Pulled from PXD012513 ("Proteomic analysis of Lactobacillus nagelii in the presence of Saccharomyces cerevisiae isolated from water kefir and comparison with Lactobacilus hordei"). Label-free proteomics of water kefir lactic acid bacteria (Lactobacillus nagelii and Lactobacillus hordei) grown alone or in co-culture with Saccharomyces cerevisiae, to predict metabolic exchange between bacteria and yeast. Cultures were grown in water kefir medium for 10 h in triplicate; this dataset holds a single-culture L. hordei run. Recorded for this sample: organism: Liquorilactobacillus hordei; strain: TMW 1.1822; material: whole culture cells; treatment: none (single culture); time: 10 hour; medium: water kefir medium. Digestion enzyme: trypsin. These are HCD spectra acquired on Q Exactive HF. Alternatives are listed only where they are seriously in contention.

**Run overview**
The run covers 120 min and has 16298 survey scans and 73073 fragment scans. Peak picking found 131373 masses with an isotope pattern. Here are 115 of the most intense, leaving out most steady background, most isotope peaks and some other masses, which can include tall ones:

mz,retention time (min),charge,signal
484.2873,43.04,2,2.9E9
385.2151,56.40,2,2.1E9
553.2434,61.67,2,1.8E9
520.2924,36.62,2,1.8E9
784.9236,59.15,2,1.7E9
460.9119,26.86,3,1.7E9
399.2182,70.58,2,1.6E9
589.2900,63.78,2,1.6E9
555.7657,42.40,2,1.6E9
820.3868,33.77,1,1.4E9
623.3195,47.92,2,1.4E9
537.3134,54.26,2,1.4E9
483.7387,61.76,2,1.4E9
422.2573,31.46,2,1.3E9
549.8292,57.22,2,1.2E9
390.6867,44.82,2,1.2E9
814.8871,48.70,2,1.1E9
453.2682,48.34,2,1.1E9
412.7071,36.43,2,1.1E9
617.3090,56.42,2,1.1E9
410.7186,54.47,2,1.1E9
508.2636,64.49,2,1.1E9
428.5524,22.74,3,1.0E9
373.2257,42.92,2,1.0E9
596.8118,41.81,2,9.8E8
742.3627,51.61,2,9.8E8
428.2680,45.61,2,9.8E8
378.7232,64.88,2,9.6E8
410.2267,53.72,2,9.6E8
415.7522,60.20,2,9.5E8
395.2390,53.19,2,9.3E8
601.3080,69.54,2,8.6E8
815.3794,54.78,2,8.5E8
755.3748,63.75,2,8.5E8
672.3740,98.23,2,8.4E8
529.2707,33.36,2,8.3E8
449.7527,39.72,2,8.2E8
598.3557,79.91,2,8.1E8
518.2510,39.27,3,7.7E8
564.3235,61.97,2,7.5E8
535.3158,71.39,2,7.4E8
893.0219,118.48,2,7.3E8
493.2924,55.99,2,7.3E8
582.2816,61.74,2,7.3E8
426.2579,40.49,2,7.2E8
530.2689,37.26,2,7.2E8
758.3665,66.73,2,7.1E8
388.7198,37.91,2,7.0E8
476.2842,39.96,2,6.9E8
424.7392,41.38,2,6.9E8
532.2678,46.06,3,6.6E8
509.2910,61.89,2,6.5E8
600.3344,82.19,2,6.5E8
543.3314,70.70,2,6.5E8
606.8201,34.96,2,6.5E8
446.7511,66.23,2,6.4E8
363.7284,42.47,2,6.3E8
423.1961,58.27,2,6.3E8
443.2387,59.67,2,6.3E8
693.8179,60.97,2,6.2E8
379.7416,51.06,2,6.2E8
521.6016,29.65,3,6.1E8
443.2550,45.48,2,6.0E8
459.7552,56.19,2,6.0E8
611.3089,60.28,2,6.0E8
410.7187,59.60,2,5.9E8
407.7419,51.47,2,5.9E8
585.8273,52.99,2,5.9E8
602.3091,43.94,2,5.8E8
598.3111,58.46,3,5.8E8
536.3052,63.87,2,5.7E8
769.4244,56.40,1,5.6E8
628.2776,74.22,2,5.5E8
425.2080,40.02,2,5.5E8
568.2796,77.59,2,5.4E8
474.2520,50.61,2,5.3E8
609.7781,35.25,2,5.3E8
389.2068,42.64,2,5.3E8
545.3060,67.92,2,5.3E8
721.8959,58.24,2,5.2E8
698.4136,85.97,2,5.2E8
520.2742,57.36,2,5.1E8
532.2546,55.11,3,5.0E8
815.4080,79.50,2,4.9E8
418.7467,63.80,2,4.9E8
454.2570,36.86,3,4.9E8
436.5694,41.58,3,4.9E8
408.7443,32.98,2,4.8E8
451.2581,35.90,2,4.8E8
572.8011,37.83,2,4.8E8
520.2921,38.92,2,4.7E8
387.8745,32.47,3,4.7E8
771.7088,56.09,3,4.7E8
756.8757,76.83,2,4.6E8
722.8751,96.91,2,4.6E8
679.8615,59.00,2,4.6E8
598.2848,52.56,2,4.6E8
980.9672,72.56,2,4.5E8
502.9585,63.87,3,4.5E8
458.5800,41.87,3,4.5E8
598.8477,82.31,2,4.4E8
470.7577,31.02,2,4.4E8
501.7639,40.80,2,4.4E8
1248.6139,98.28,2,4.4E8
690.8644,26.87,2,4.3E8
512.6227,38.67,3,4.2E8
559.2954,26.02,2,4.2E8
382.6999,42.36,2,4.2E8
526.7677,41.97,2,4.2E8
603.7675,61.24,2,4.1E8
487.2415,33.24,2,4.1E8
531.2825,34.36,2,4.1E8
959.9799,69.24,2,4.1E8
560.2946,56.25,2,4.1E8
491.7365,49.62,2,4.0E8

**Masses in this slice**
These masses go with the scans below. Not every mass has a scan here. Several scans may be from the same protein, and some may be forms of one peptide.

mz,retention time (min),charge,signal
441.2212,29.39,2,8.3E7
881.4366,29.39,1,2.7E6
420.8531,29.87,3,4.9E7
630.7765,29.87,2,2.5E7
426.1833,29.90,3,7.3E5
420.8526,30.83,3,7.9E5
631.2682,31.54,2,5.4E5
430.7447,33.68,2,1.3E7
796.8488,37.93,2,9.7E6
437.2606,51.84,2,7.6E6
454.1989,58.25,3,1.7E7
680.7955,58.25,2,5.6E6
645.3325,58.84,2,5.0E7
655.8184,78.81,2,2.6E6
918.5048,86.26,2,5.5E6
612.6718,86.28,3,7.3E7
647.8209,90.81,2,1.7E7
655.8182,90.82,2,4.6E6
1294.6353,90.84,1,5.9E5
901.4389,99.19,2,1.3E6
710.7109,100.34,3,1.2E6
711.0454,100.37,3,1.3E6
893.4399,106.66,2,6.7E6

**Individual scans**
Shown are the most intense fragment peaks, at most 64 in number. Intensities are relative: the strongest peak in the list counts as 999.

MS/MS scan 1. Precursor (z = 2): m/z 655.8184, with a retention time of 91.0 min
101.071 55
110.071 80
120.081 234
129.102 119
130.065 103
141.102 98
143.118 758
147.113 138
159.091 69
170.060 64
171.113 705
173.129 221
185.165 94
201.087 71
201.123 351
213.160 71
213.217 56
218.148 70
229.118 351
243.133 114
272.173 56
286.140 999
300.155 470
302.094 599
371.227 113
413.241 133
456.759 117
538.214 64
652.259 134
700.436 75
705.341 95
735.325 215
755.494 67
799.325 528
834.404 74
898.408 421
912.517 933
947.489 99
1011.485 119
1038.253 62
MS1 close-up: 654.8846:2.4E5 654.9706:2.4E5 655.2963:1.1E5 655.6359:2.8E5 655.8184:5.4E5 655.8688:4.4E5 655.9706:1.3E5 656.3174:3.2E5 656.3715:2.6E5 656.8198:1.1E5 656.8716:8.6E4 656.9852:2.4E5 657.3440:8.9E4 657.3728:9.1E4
Plausible peptides: {"GIELVFNDM(+15.99)EK": "confident"}
Protein: Protein GrpE (grpE, A0A3Q8CCC1, Liquorilactobacillus hordei)
Annotated peaks: 147.113 -> y1, 538.214 -> y4, 652.259 -> y5, 799.325 -> y6, 898.408 -> y7, 1011.485 -> y8, 171.113 -> b2, 300.155 -> b3, 413.241 -> b4, 129.102 -> y1-H2O, 834.404 -> y7-CH4SO, 947.489 -> y8-CH4SO, 143.118 -> a2, 185.165 -> internal-LV-CO, 213.160 -> internal-LV, 243.133 -> internal-IE, 120.081 -> imm F

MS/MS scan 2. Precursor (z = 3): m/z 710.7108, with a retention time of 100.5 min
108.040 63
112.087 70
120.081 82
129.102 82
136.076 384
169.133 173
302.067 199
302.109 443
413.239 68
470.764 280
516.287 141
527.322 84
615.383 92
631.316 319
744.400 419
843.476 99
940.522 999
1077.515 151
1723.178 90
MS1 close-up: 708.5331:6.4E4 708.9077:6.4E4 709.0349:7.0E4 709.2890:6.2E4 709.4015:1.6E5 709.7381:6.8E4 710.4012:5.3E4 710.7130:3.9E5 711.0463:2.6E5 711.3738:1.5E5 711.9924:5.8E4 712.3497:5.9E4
Plausible peptides: {"YDGQSLAKDVLPVIDNLNR": "fairly confident"}
Protein: Protein GrpE (grpE, A0A3Q8CCC1, Liquorilactobacillus hordei)
Annotated peaks: 516.287 -> y4, 631.316 -> y5, 744.400 -> y6, 843.476 -> y7, 940.522 -> y8, 470.764 -> y8(2+), 1077.515 -> b10, 112.087 -> imm R-NH3, 136.076 -> imm Y

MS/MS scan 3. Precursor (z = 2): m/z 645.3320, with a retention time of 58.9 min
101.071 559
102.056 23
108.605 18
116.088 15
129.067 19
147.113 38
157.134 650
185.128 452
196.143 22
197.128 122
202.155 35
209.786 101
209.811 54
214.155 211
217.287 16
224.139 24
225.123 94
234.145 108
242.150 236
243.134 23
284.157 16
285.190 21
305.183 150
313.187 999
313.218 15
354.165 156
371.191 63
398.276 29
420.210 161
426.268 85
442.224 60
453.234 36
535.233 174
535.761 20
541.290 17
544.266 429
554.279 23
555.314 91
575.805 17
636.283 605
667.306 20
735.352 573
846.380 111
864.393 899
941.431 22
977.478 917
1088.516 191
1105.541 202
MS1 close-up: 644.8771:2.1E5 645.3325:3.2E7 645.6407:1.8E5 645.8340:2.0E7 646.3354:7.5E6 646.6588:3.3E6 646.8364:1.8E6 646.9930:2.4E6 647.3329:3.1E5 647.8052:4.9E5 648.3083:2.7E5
Plausible peptides: {"ALQIEVTDDASK": "confident"}
Protein: Protein GrpE (grpE, A0A3Q8CCC1, Liquorilactobacillus hordei)
Annotated peaks: 147.113 -> y1, 234.145 -> y2, 305.183 -> y3, 420.210 -> y4, 535.233 -> y5, 636.283 -> y6, 735.352 -> y7, 864.393 -> y8, 977.478 -> y9, 1105.541 -> y10, 185.128 -> b2, 313.187 -> b3, 426.268 -> b4, 555.314 -> b5, 846.380 -> y8-H2O, 1088.516 -> y10-NH3, 544.266 -> y10-H2O(2+), 157.134 -> a2, 285.190 -> a3, 398.276 -> a4, 214.155 -> internal-LQ-CO, 225.123 -> internal-IE-H2O, 242.150 -> internal-LQ, 243.134 -> internal-IE, 371.191 -> internal-QIE, 101.071 -> imm Q, 102.056 -> imm E

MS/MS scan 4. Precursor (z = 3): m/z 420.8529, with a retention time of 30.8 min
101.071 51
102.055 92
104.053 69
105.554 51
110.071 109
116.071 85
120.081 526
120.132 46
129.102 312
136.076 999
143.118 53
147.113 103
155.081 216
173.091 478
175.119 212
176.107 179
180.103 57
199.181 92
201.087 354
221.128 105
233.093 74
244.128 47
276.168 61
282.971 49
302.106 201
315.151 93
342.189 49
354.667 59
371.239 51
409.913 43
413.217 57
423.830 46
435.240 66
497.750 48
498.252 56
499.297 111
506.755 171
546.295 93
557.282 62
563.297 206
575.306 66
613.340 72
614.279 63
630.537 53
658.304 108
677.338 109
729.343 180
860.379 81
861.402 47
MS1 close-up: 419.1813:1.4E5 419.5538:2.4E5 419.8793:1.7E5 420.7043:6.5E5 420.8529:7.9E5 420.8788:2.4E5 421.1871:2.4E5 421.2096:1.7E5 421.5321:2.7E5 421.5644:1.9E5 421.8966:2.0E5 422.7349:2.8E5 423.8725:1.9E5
Plausible peptides: {"AEAEMANMHTR": "confident"}
Protein: Protein GrpE (grpE, A0A3Q8CCC1, Liquorilactobacillus hordei)
Annotated peaks: 175.119 -> y1, 276.168 -> y2, 658.304 -> y5, 729.343 -> y6, 860.379 -> y7, 201.087 -> b2, 173.091 -> a2, 244.128 -> a3, 102.055 -> imm E, 104.053 -> imm M, 110.071 -> imm H

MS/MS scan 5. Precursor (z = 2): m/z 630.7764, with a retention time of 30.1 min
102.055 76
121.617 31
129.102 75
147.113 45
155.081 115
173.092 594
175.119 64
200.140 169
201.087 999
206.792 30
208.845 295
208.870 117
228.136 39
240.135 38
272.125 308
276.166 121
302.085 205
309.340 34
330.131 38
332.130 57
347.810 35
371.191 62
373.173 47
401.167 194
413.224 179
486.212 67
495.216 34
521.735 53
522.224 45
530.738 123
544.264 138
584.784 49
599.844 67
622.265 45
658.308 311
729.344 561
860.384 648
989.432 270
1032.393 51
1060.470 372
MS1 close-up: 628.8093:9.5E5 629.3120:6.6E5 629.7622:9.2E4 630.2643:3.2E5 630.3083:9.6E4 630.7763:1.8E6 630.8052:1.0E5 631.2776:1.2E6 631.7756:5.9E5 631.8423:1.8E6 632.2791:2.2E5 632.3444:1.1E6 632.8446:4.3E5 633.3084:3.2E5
Same neutral mass as scan 4, in a different charge state. Recurring here: scan 4's b2, y1, y2, y5, y6 and y7.
Plausible peptides: {"AEAEMANMHTR": "confident"}
Protein: Protein GrpE (grpE, A0A3Q8CCC1, Liquorilactobacillus hordei)
Annotated peaks: 175.119 -> y1, 276.166 -> y2, 413.224 -> y3, 544.264 -> y4, 658.308 -> y5, 729.344 -> y6, 860.384 -> y7, 989.432 -> y8, 495.216 -> y8(2+), 1060.470 -> y9, 530.738 -> y9(2+), 201.087 -> b2, 272.125 -> b3, 401.167 -> b4, 486.212 -> y8-H2O(2+), 521.735 -> y9-H2O(2+), 522.224 -> y9-NH3(2+), 173.092 -> a2, 373.173 -> a4, 622.265 -> precursor-NH3(2+), 330.131 -> internal-EAE, 102.055 -> imm E

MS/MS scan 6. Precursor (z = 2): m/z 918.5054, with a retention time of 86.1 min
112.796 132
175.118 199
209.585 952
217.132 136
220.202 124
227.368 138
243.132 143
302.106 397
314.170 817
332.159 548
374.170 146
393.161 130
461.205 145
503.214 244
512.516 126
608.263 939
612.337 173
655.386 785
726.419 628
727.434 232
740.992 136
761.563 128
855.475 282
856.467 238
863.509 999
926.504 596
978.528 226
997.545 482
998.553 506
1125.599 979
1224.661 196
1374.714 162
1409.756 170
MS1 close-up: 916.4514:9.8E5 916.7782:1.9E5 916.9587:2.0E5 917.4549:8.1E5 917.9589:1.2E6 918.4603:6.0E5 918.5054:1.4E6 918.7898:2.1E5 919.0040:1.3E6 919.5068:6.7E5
Plausible peptides: {"IEALGQVFDPALHQAVK": "fairly confident"}
Protein: Protein GrpE (grpE, A0A3Q8CCC1, Liquorilactobacillus hordei)
Annotated peaks: 863.509 -> y8, 978.528 -> y9, 1125.599 -> y10, 1224.661 -> y11, 1409.756 -> y13, 243.132 -> b2, 314.170 -> b3, 612.337 -> b6, 1374.714 -> b13-NH3

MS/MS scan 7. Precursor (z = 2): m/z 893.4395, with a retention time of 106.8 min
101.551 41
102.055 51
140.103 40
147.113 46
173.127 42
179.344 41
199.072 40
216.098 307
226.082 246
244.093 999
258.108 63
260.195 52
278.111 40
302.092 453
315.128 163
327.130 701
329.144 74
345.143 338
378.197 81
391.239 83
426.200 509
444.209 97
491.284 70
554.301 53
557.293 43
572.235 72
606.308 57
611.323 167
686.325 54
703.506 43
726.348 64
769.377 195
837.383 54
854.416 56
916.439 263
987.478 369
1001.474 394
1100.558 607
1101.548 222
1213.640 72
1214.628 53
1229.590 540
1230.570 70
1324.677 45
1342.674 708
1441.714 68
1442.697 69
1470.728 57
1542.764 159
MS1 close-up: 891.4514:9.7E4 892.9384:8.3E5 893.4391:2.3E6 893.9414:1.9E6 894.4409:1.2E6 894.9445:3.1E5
Plausible peptides: {"NETVIEVFQDGYMLK": "confident"}
Protein: Protein GrpE (grpE, A0A3Q8CCC1, Liquorilactobacillus hordei)
Annotated peaks: 147.113 -> y1, 260.195 -> y2, 391.239 -> y3, 554.301 -> y4, 611.323 -> y5, 726.348 -> y6, 854.416 -> y7, 1001.474 -> y8, 1100.558 -> y9, 1229.590 -> y10, 1342.674 -> y11, 244.093 -> b2, 345.143 -> b3, 444.209 -> b4, 557.293 -> b5, 686.325 -> b6, 837.383 -> y7-NH3, 1324.677 -> y11-H2O, 226.082 -> b2-H2O, 327.130 -> b3-H2O, 426.200 -> b4-H2O, 216.098 -> a2, 102.055 -> imm E

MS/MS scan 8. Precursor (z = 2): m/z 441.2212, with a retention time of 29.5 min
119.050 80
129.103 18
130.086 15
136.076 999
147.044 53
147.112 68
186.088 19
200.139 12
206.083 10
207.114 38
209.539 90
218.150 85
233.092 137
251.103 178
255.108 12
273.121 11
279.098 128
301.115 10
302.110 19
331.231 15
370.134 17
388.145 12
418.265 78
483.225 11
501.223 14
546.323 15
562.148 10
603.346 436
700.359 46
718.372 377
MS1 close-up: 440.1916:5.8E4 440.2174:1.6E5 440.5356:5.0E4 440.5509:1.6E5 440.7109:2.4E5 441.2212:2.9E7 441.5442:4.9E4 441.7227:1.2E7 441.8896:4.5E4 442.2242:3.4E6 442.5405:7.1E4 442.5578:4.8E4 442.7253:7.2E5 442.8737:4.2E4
Plausible peptides: {"YDGQSLAK": "confident"}
Protein: Protein GrpE (grpE, A0A3Q8CCC1, Liquorilactobacillus hordei)
Annotated peaks: 147.112 -> y1, 218.150 -> y2, 331.231 -> y3, 418.265 -> y4, 546.323 -> y5, 603.346 -> y6, 718.372 -> y7, 279.098 -> b2, 129.103 -> y1-H2O, 130.086 -> y1-NH3, 200.139 -> y2-H2O, 700.359 -> y7-H2O, 251.103 -> a2, 186.088 -> internal-GQ, 255.108 -> internal-GQS-H2O, 273.121 -> internal-GQS, 301.115 -> internal-DGQ, 388.145 -> internal-DGQS, 136.076 -> imm Y

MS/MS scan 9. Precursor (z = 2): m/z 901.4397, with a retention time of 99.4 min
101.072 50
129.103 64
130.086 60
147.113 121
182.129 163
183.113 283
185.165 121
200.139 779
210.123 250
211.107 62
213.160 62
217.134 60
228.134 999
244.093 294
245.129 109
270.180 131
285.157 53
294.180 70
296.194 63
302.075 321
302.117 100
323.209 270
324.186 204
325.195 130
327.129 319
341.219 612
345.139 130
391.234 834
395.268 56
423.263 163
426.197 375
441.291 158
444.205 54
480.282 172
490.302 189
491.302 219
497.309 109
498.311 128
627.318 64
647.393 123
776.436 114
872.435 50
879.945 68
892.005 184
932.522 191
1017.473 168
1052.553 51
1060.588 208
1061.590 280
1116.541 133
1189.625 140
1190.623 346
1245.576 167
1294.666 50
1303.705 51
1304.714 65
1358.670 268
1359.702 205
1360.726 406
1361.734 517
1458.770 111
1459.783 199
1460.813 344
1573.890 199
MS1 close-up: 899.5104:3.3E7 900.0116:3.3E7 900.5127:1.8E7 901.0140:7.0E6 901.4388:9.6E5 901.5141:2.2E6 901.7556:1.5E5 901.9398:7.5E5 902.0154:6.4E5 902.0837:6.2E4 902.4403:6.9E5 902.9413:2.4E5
Compared with scan 7, the neutral mass is about 16.00 Da heavier. Recurring here: that scan's b2, b3, b4 and y1. Moved by the same mass: scan 7's y5 to 627.318, y8 to 1017.473, y9 to 1116.541, y10 to 1245.576, y11 to 1358.670.
Plausible peptides: {"NETVIEVFQDGYM(+15.99)LK": "confident"}
Protein: Protein GrpE (grpE, A0A3Q8CCC1, Liquorilactobacillus hordei)
Annotated peaks: 147.113 -> y1, 627.318 -> y5, 1017.473 -> y8, 1116.541 -> y9, 1245.576 -> y10, 1358.670 -> y11, 244.093 -> b2, 345.139 -> b3, 444.205 -> b4, 129.103 -> y1-H2O, 130.086 -> y1-NH3, 1294.666 -> y11-CH4SO, 327.129 -> b3-H2O, 426.197 -> b4-H2O, 101.072 -> imm Q

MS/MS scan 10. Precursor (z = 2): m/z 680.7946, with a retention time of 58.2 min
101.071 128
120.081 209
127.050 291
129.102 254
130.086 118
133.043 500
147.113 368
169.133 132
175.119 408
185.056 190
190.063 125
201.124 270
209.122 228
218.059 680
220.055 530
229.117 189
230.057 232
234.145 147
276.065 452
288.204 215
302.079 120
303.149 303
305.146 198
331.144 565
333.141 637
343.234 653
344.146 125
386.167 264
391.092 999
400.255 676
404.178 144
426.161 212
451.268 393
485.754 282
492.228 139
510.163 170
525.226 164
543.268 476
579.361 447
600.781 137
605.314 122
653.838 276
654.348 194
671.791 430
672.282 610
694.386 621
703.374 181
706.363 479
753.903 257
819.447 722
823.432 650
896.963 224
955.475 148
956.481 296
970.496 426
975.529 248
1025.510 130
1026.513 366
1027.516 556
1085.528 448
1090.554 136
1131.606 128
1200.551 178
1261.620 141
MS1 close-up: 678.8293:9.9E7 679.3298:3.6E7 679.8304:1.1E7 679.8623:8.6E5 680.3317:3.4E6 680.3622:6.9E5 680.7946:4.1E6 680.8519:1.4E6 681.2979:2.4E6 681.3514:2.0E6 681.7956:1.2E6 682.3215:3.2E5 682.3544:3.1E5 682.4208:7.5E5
Plausible peptides: {"C(+57.02)DDFEDKYLR": "confident"}
Protein: Protein GrpE (grpE, A0A3Q8CCC1, Liquorilactobacillus hordei)
Annotated peaks: 175.119 -> y1, 288.204 -> y2, 451.268 -> y3, 579.361 -> y4, 694.386 -> y5, 823.432 -> y6, 970.496 -> y7, 485.754 -> y7(2+), 1085.528 -> y8, 543.268 -> y8(2+), 1200.551 -> y9, 600.781 -> y9(2+), 276.065 -> b2, 391.092 -> b3, 133.043 -> a1, 671.791 -> precursor-H2O(2+), 672.282 -> precursor-NH3(2+), 120.081 -> imm F

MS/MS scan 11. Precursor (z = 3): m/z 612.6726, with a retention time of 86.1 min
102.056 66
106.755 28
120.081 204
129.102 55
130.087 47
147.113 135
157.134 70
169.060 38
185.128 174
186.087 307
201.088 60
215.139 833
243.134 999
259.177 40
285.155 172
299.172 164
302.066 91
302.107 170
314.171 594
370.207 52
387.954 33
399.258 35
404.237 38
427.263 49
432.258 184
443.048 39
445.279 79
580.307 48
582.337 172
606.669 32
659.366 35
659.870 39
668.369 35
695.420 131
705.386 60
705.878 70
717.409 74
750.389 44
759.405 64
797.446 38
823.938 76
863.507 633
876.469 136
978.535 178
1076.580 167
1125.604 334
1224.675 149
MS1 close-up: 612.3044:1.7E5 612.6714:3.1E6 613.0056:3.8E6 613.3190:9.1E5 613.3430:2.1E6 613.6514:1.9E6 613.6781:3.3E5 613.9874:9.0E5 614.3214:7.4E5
The same neutral mass as scan 6, at another charge and at about the same time. The peaks in common include that scan's b2, b3, y8, y9, y10 and y11.
Plausible peptides: {"IEALGQVFDPALHQAVK": "confident"}
Protein: Protein GrpE (grpE, A0A3Q8CCC1, Liquorilactobacillus hordei)
Annotated peaks: 147.113 -> y1, 445.279 -> y4, 582.337 -> y5, 695.420 -> y6, 863.507 -> y8, 432.258 -> y8(2+), 978.535 -> y9, 1125.604 -> y10, 1224.675 -> y11, 705.386 -> y13(2+), 797.446 -> y15(2+), 243.134 -> b2, 314.171 -> b3, 129.102 -> y1-H2O, 130.087 -> y1-NH3, 427.263 -> y4-H2O, 215.139 -> a2, 606.669 -> precursor-H2O(3+), 157.134 -> internal-AL-CO, 185.128 -> internal-AL, 186.087 -> internal-GQ, 201.088 -> internal-EA, 285.155 -> internal-GQV, 299.172 -> internal-LGQ, 370.207 -> internal-ALGQ, 102.056 -> imm E, 120.081 -> imm F

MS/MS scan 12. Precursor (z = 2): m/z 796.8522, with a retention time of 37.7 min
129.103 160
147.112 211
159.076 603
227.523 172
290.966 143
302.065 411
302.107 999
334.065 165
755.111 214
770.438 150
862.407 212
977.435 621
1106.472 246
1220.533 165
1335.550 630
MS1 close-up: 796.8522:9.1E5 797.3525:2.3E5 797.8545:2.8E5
Plausible peptides: {"SAVDNEDSEQEELK": "confident"}
Protein: Protein GrpE (grpE, A0A3Q8CCC1, Liquorilactobacillus hordei)
Annotated peaks: 147.112 -> y1, 862.407 -> y7, 977.435 -> y8, 1106.472 -> y9, 1220.533 -> y10, 1335.550 -> y11, 159.076 -> b2, 129.103 -> y1-H2O

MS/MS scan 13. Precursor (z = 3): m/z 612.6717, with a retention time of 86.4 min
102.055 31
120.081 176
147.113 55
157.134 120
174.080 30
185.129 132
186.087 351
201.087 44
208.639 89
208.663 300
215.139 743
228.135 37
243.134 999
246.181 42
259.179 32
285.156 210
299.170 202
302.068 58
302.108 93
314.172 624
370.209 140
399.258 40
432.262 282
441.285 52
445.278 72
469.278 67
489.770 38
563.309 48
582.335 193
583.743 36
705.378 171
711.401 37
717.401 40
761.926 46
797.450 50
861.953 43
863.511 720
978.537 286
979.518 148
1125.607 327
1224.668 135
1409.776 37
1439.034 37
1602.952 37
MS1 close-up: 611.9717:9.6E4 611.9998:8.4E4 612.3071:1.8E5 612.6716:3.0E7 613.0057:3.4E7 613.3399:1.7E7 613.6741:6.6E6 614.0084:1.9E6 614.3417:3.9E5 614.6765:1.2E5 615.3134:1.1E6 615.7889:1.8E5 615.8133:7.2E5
Same precursor as scan 11 and at about the same time. The peaks in common include scan 11's y5, y8, y8(2+), y9, y10, y11, y13(2+) and y15(2+).
Plausible peptides: {"IEALGQVFDPALHQAVK": "confident"}
Protein: Protein GrpE (grpE, A0A3Q8CCC1, Liquorilactobacillus hordei)
Annotated peaks: 147.113 -> y1, 246.181 -> y2, 445.278 -> y4, 582.335 -> y5, 863.511 -> y8, 432.262 -> y8(2+), 978.537 -> y9, 489.770 -> y9(2+), 1125.607 -> y10, 563.309 -> y10(2+), 1224.668 -> y11, 1409.776 -> y13, 705.378 -> y13(2+), 761.926 -> y14(2+), 797.450 -> y15(2+), 861.953 -> y16(2+), 243.134 -> b2, 314.172 -> b3, 711.401 -> b7, 215.139 -> a2, 157.134 -> internal-AL-CO, 185.129 -> internal-AL, 186.087 -> internal-GQ, 201.087 -> internal-EA, 228.135 -> internal-QV, 285.156 -> internal-GQV, 299.170 -> internal-LGQ, 370.209 -> internal-ALGQ, 102.055 -> imm E, 120.081 -> imm F

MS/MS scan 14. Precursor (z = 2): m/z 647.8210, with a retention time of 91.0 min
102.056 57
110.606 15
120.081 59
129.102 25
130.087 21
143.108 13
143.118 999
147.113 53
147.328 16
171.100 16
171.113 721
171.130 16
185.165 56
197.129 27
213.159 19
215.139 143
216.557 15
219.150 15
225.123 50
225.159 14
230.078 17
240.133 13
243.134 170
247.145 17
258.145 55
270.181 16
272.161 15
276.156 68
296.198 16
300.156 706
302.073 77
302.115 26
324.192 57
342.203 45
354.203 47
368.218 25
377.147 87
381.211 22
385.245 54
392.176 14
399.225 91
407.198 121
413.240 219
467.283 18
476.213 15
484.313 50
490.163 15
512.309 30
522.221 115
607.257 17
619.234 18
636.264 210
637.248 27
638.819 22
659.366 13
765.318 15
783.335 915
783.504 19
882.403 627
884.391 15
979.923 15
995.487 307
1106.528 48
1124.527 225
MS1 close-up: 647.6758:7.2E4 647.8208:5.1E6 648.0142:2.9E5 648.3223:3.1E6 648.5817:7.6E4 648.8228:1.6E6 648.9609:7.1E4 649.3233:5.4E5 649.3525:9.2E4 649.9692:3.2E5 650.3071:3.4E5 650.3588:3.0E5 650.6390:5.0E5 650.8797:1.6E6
Compared with scan 1, the neutral mass is about 15.99 Da lighter. Recurring here: scan 1's b2, b3, b4 and y1. Moved by the same mass: scan 1's y4 to 522.221, y5 to 636.264, y6 to 783.335, y7 to 882.403, y8 to 995.487.
Plausible peptides: {"GIELVFNDMEK": "confident"}
Protein: Protein GrpE (grpE, A0A3Q8CCC1, Liquorilactobacillus hordei)
Annotated peaks: 147.113 -> y1, 276.156 -> y2, 407.198 -> y3, 522.221 -> y4, 636.264 -> y5, 783.335 -> y6, 392.176 -> y6(2+), 882.403 -> y7, 995.487 -> y8, 1124.527 -> y9, 171.113 -> b2, 300.156 -> b3, 413.240 -> b4, 512.309 -> b5, 129.102 -> y1-H2O, 130.087 -> y1-NH3, 258.145 -> y2-H2O, 619.234 -> y5-NH3, 765.318 -> y6-H2O, 1106.528 -> y9-H2O, 143.118 -> a2, 272.161 -> a3, 385.245 -> a4, 484.313 -> a5, 638.819 -> precursor-H2O(2+), 185.165 -> internal-LV-CO, 213.159 -> internal-LV, 215.139 -> internal-IE-CO, 219.150 -> internal-VF-CO, 225.123 -> internal-IE-H2O, 230.078 -> internal-ND, 243.134 -> internal-IE, 247.145 -> internal-VF, 324.192 -> internal-ELV-H2O, 342.203 -> internal-ELV, 377.147 -> internal-FND, 476.213 -> internal-VFND, 490.163 -> internal-NDME, 102.056 -> imm E, 120.081 -> imm F

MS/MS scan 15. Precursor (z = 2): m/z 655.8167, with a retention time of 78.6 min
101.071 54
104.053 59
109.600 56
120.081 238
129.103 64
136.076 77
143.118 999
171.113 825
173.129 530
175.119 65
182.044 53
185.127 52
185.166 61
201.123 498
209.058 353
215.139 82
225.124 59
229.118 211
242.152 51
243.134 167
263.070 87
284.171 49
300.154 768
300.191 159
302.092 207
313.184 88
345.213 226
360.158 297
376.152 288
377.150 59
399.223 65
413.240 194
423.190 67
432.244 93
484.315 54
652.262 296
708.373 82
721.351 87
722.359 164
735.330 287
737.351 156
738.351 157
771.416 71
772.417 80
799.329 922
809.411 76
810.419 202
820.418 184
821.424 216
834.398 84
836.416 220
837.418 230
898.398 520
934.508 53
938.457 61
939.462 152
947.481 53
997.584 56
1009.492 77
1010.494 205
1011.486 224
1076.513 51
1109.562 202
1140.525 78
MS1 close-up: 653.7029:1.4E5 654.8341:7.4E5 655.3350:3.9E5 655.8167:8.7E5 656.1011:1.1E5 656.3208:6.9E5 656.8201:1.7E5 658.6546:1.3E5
Same precursor as scan 1, but 12 min earlier. Recurring here: scan 1's b2, b3, b4, y5, y6, y7 and y8.
Plausible peptides: {"GIELVFNDM(+15.99)EK": "confident"}
Protein: Protein GrpE (grpE, A0A3Q8CCC1, Liquorilactobacillus hordei)
Annotated peaks: 423.190 -> y3, 652.262 -> y5, 799.329 -> y6, 898.398 -> y7, 1011.486 -> y8, 1140.525 -> y9, 171.113 -> b2, 300.154 -> b3, 413.240 -> b4, 129.103 -> y1-H2O, 735.330 -> y6-CH4SO, 834.398 -> y7-CH4SO, 947.481 -> y8-CH4SO, 143.118 -> a2, 215.139 -> internal-IE-CO, 225.124 -> internal-IE-H2O, 243.134 -> internal-IE, 263.070 -> internal-DM(+15.99), 104.053 -> imm M, 120.081 -> imm F
Apparently also in the isolation window: SIVAETGESFLR (2+, m/z 654.84): 175.119 -> y1, 201.123 -> b2, 300.191 -> b3, 708.373 -> y6, 809.411 -> y7, 938.457 -> y8, 1009.492 -> y9

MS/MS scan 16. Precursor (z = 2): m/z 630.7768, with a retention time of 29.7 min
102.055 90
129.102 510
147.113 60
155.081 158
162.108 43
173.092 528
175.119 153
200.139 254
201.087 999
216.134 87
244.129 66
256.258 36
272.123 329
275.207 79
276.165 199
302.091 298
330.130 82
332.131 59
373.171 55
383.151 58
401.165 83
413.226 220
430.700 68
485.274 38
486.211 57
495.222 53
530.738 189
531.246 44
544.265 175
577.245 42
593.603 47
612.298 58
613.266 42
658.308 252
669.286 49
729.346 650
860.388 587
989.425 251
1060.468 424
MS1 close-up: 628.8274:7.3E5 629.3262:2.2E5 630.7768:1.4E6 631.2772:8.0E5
Same precursor as scan 5 and at about the same time. Recurring here: scan 5's y4, y5, y6, y7, y8, y8(2+), y9 and y9(2+).
Plausible peptides: {"AEAEMANMHTR": "confident"}
Protein: Protein GrpE (grpE, A0A3Q8CCC1, Liquorilactobacillus hordei)
Annotated peaks: 175.119 -> y1, 276.165 -> y2, 413.226 -> y3, 544.265 -> y4, 658.308 -> y5, 729.346 -> y6, 860.388 -> y7, 430.700 -> y7(2+), 989.425 -> y8, 495.222 -> y8(2+), 1060.468 -> y9, 530.738 -> y9(2+), 201.087 -> b2, 272.123 -> b3, 401.165 -> b4, 486.211 -> y8-H2O(2+), 383.151 -> b4-H2O, 173.092 -> a2, 244.129 -> a3, 373.171 -> a4, 330.130 -> internal-EAE, 102.055 -> imm E

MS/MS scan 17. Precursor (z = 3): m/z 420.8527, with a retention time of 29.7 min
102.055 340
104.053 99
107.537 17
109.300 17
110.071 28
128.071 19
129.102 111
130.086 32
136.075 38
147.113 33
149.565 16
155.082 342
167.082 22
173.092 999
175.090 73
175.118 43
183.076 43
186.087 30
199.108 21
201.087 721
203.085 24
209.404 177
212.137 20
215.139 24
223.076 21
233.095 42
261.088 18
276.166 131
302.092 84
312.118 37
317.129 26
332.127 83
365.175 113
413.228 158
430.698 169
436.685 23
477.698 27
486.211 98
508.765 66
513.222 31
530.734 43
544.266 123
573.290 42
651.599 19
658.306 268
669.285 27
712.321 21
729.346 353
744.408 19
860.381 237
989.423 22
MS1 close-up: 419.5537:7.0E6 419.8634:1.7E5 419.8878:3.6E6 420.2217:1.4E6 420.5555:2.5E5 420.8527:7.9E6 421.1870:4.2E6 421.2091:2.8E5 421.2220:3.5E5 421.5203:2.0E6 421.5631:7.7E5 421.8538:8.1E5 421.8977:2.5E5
The same precursor as scan 4. The peaks in common include scan 4's b2, y1, y2, y5, y6 and y7.
Plausible peptides: {"AEAEMANMHTR": "confident"}
Protein: Protein GrpE (grpE, A0A3Q8CCC1, Liquorilactobacillus hordei)
Annotated peaks: 175.118 -> y1, 276.166 -> y2, 413.228 -> y3, 544.266 -> y4, 658.306 -> y5, 729.346 -> y6, 365.175 -> y6(2+), 860.381 -> y7, 430.698 -> y7(2+), 989.423 -> y8, 530.734 -> y9(2+), 201.087 -> b2, 712.321 -> y6-NH3, 486.211 -> y8-H2O(2+), 183.076 -> b2-H2O, 173.092 -> a2, 175.090 -> internal-MA-CO, 186.087 -> internal-AN, 203.085 -> internal-MA, 233.095 -> internal-EM-CO, 261.088 -> internal-EM, 317.129 -> internal-MAN, 332.127 -> internal-AEM, 102.055 -> imm E, 104.053 -> imm M, 110.071 -> imm H

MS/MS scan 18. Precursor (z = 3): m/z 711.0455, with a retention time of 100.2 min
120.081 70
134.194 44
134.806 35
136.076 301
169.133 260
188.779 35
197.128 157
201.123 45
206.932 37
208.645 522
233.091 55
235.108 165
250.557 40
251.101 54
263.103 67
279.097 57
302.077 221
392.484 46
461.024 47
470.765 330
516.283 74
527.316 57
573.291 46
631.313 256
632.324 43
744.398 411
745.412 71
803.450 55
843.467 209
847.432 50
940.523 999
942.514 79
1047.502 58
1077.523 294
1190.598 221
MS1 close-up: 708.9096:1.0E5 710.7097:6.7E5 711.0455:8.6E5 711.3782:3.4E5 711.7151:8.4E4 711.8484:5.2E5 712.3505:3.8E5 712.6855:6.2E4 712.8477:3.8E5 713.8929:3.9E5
Plausible peptides: {"YDGQSLAKDVLPVIDNLNR via the M+1 peak": "fairly confident"}
Protein: Protein GrpE (grpE, A0A3Q8CCC1, Liquorilactobacillus hordei)
Annotated peaks: 516.283 -> y4, 631.313 -> y5, 744.398 -> y6, 843.467 -> y7, 940.523 -> y8, 470.765 -> y8(2+), 527.316 -> y9(2+), 279.097 -> b2, 1077.523 -> b10, 1190.598 -> b11, 251.101 -> a2, 169.133 -> internal-PV-CO, 197.128 -> internal-PV, 201.123 -> internal-SL, 136.076 -> imm Y

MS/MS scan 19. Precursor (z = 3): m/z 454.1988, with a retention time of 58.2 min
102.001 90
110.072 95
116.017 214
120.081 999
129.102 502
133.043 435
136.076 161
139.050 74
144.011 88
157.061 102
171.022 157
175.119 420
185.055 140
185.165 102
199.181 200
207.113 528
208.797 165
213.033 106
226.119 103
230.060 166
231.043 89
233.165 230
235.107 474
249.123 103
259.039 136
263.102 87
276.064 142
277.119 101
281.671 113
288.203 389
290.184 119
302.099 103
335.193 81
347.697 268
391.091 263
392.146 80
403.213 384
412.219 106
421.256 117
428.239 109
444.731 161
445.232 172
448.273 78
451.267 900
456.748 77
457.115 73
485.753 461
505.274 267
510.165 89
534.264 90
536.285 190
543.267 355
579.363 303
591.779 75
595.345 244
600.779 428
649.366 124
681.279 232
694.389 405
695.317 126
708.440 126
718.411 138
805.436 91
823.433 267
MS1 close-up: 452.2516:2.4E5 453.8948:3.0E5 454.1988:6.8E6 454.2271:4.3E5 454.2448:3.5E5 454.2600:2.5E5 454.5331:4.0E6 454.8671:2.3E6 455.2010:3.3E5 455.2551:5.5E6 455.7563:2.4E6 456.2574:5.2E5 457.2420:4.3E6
Same neutral mass as scan 10, at another charge and at about the same time. The peaks in common include that scan's y2, y3, y4, y5, y6, y7(2+), y8(2+) and y9(2+).
Plausible peptides: {"C(+57.02)DDFEDKYLR": "confident"}
Protein: Protein GrpE (grpE, A0A3Q8CCC1, Liquorilactobacillus hordei)
Annotated peaks: 175.119 -> y1, 288.203 -> y2, 451.267 -> y3, 579.363 -> y4, 290.184 -> y4(2+), 694.389 -> y5, 347.697 -> y5(2+), 823.433 -> y6, 412.219 -> y6(2+), 485.753 -> y7(2+), 543.267 -> y8(2+), 600.779 -> y9(2+), 276.064 -> b2, 391.091 -> b3, 281.671 -> y4-NH3(2+), 403.213 -> y6-H2O(2+), 534.264 -> y8-H2O(2+), 591.779 -> y9-H2O(2+), 133.043 -> a1, 235.107 -> internal-DF-CO, 249.123 -> internal-FE-CO, 263.102 -> internal-DF, 277.119 -> internal-FE, 392.146 -> internal-DFE, 120.081 -> imm F, 136.076 -> imm Y

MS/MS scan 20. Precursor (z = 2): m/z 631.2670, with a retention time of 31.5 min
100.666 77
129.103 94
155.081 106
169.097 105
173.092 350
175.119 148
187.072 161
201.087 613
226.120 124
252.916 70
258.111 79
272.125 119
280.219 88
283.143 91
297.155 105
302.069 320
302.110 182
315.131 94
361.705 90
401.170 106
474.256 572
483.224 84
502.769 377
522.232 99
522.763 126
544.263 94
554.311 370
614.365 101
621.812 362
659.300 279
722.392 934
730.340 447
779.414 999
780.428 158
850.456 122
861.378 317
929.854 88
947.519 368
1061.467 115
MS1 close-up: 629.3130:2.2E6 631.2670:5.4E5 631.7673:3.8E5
Compared with scan 16, the neutral mass is about 0.98 Da heavier. Shared peaks include that scan's b2, b3, b4, y1 and y4. Shifted by that mass: scan 16's y5 to 659.300, y6 to 730.340, y7 to 861.378, y9 to 1061.467.
Plausible peptides: {"AEAEMAN(+0.98)MHTR": "fairly confident"}
Protein: Protein GrpE (grpE, A0A3Q8CCC1, Liquorilactobacillus hordei)
Annotated peaks: 175.119 -> y1, 544.263 -> y4, 659.300 -> y5, 730.340 -> y6, 861.378 -> y7, 1061.467 -> y9, 201.087 -> b2, 272.125 -> b3, 401.170 -> b4, 522.232 -> y9-H2O(2+), 173.092 -> a2

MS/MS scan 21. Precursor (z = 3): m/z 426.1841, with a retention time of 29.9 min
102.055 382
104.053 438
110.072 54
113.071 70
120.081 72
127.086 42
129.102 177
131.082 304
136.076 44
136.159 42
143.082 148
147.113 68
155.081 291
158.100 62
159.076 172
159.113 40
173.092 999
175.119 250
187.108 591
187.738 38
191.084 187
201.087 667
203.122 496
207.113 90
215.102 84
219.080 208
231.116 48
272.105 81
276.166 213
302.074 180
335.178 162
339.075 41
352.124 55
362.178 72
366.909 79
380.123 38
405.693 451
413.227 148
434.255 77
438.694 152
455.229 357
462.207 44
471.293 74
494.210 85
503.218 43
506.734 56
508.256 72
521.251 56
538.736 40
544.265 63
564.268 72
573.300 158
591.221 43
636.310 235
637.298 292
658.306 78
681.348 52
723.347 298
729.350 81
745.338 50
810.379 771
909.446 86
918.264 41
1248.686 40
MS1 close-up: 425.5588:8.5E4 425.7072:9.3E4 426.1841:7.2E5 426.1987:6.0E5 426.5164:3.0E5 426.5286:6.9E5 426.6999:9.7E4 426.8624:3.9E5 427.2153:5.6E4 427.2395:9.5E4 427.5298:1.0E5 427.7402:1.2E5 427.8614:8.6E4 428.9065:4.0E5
Compared with scan 16, the neutral mass is about 15.99 Da heavier. Shared peaks include scan 16's b2, y1, y2, y3, y4, y5 and y6. Moved by the same mass, divided by the ion's charge: scan 16's y7(2+) to 438.694, y8(2+) to 503.218, y9(2+) to 538.736.
Plausible peptides: {"AEAEM(+15.99)ANMHTR": "confident"}
Protein: Protein GrpE (grpE, A0A3Q8CCC1, Liquorilactobacillus hordei)
Annotated peaks: 175.119 -> y1, 276.166 -> y2, 413.227 -> y3, 207.113 -> y3(2+), 544.265 -> y4, 658.306 -> y5, 729.350 -> y6, 438.694 -> y7(2+), 503.218 -> y8(2+), 538.736 -> y9(2+), 201.087 -> b2, 494.210 -> y8-H2O(2+), 506.734 -> y9-CH4SO(2+), 173.092 -> a2, 102.055 -> imm E, 104.053 -> imm M, 110.072 -> imm H

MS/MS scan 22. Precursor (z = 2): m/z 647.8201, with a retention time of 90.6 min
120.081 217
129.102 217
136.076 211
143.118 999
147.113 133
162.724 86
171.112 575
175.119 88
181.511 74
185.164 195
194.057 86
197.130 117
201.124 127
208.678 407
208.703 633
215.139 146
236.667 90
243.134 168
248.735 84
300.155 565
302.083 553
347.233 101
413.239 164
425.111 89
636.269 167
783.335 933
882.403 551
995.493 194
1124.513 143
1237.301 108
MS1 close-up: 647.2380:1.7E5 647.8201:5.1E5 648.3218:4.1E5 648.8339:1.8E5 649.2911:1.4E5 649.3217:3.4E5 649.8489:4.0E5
The same precursor as scan 14 and at about the same time. The peaks in common include scan 14's b3, b4, y1, y5, y6, y7, y8 and y9.
Plausible peptides: {"GIELVFNDMEK": "confident"}
Protein: Protein GrpE (grpE, A0A3Q8CCC1, Liquorilactobacillus hordei)
Annotated peaks: 147.113 -> y1, 636.269 -> y5, 783.335 -> y6, 882.403 -> y7, 995.493 -> y8, 1124.513 -> y9, 171.112 -> b2, 300.155 -> b3, 413.239 -> b4, 129.102 -> y1-H2O, 143.118 -> a2, 215.139 -> internal-IE-CO, 243.134 -> internal-IE, 120.081 -> imm F

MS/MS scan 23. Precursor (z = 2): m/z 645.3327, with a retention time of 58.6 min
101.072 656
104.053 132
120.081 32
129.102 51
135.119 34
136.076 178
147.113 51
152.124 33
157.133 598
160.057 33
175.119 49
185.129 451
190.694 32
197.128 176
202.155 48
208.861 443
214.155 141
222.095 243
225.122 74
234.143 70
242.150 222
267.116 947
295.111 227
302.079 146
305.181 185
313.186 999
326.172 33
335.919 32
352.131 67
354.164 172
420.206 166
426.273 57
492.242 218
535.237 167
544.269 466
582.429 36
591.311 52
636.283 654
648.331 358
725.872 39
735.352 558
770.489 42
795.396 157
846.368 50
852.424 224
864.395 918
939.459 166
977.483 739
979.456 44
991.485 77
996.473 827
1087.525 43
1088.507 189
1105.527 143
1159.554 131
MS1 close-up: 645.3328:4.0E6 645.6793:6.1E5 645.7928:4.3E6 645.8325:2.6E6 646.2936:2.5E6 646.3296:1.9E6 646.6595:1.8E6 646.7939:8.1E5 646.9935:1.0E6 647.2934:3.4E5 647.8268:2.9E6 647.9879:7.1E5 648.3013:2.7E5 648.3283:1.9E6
Same precursor as scan 3 and at about the same time. Shared peaks include that scan's y3, y4, y5, y6, y7, y8, y9 and y10.
Plausible peptides: {"ALQIEVTDDASK": "confident"}
Protein: Protein GrpE (grpE, A0A3Q8CCC1, Liquorilactobacillus hordei)
Annotated peaks: 147.113 -> y1, 234.143 -> y2, 305.181 -> y3, 420.206 -> y4, 535.237 -> y5, 636.283 -> y6, 735.352 -> y7, 864.395 -> y8, 977.483 -> y9, 1105.527 -> y10, 185.129 -> b2, 313.186 -> b3, 426.273 -> b4, 129.102 -> y1-H2O, 1087.525 -> y10-H2O, 1088.507 -> y10-NH3, 544.269 -> y10-H2O(2+), 157.133 -> a2, 214.155 -> internal-LQ-CO, 242.150 -> internal-LQ, 101.072 -> imm Q
Apparently also in the isolation window: MYGSGFGVSTER (2+, m/z 645.79): 175.119 -> y1, 295.111 -> b2, 352.131 -> b3, 492.242 -> y4, 591.311 -> y5, 648.331 -> y6, 795.396 -> y7, 852.424 -> y8, 939.459 -> y9, 996.473 -> y10

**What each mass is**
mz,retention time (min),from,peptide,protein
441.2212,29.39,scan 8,YDGQSLAK,grpE
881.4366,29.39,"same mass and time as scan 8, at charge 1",YDGQSLAK,grpE
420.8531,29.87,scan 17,AEAEMANMHTR,grpE
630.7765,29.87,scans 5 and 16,AEAEMANMHTR,grpE
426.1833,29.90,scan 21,AEAEM(+15.99)ANMHTR,grpE
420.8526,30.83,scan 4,AEAEMANMHTR,grpE
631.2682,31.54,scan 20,AEAEMAN(+0.98)MHTR,grpE
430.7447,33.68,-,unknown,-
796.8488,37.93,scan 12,SAVDNEDSEQEELK,grpE
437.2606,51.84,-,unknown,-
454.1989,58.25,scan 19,C(+57.02)DDFEDKYLR,grpE
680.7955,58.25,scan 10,C(+57.02)DDFEDKYLR,grpE
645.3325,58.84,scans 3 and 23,ALQIEVTDDASK,grpE
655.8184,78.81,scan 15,GIELVFNDM(+15.99)EK,grpE
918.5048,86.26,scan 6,IEALGQVFDPALHQAVK,grpE
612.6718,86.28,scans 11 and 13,IEALGQVFDPALHQAVK,grpE
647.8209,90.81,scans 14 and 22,GIELVFNDMEK,grpE
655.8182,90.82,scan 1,GIELVFNDM(+15.99)EK,grpE
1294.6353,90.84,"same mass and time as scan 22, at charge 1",GIELVFNDMEK,grpE
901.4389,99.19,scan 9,NETVIEVFQDGYM(+15.99)LK,grpE
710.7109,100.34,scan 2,YDGQSLAKDVLPVIDNLNR,grpE
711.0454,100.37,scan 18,YDGQSLAKDVLPVIDNLNR via the M+1 peak,grpE
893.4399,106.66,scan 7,NETVIEVFQDGYMLK,grpE

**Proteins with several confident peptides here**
- Scans 1, 2, 3, 4, 5, 6, 7, 8, 9, 10, 11, 12, 13, 14, 15, 16, 17, 18, 19, 20, 21, 22 and 23: 9 peptides of Protein GrpE (grpE, A0A3Q8CCC1, Liquorilactobacillus hordei). These scans cover residues 42-55, 65-85, 96-126, 131-141, 151-167 and 177-191 of its 204 residues.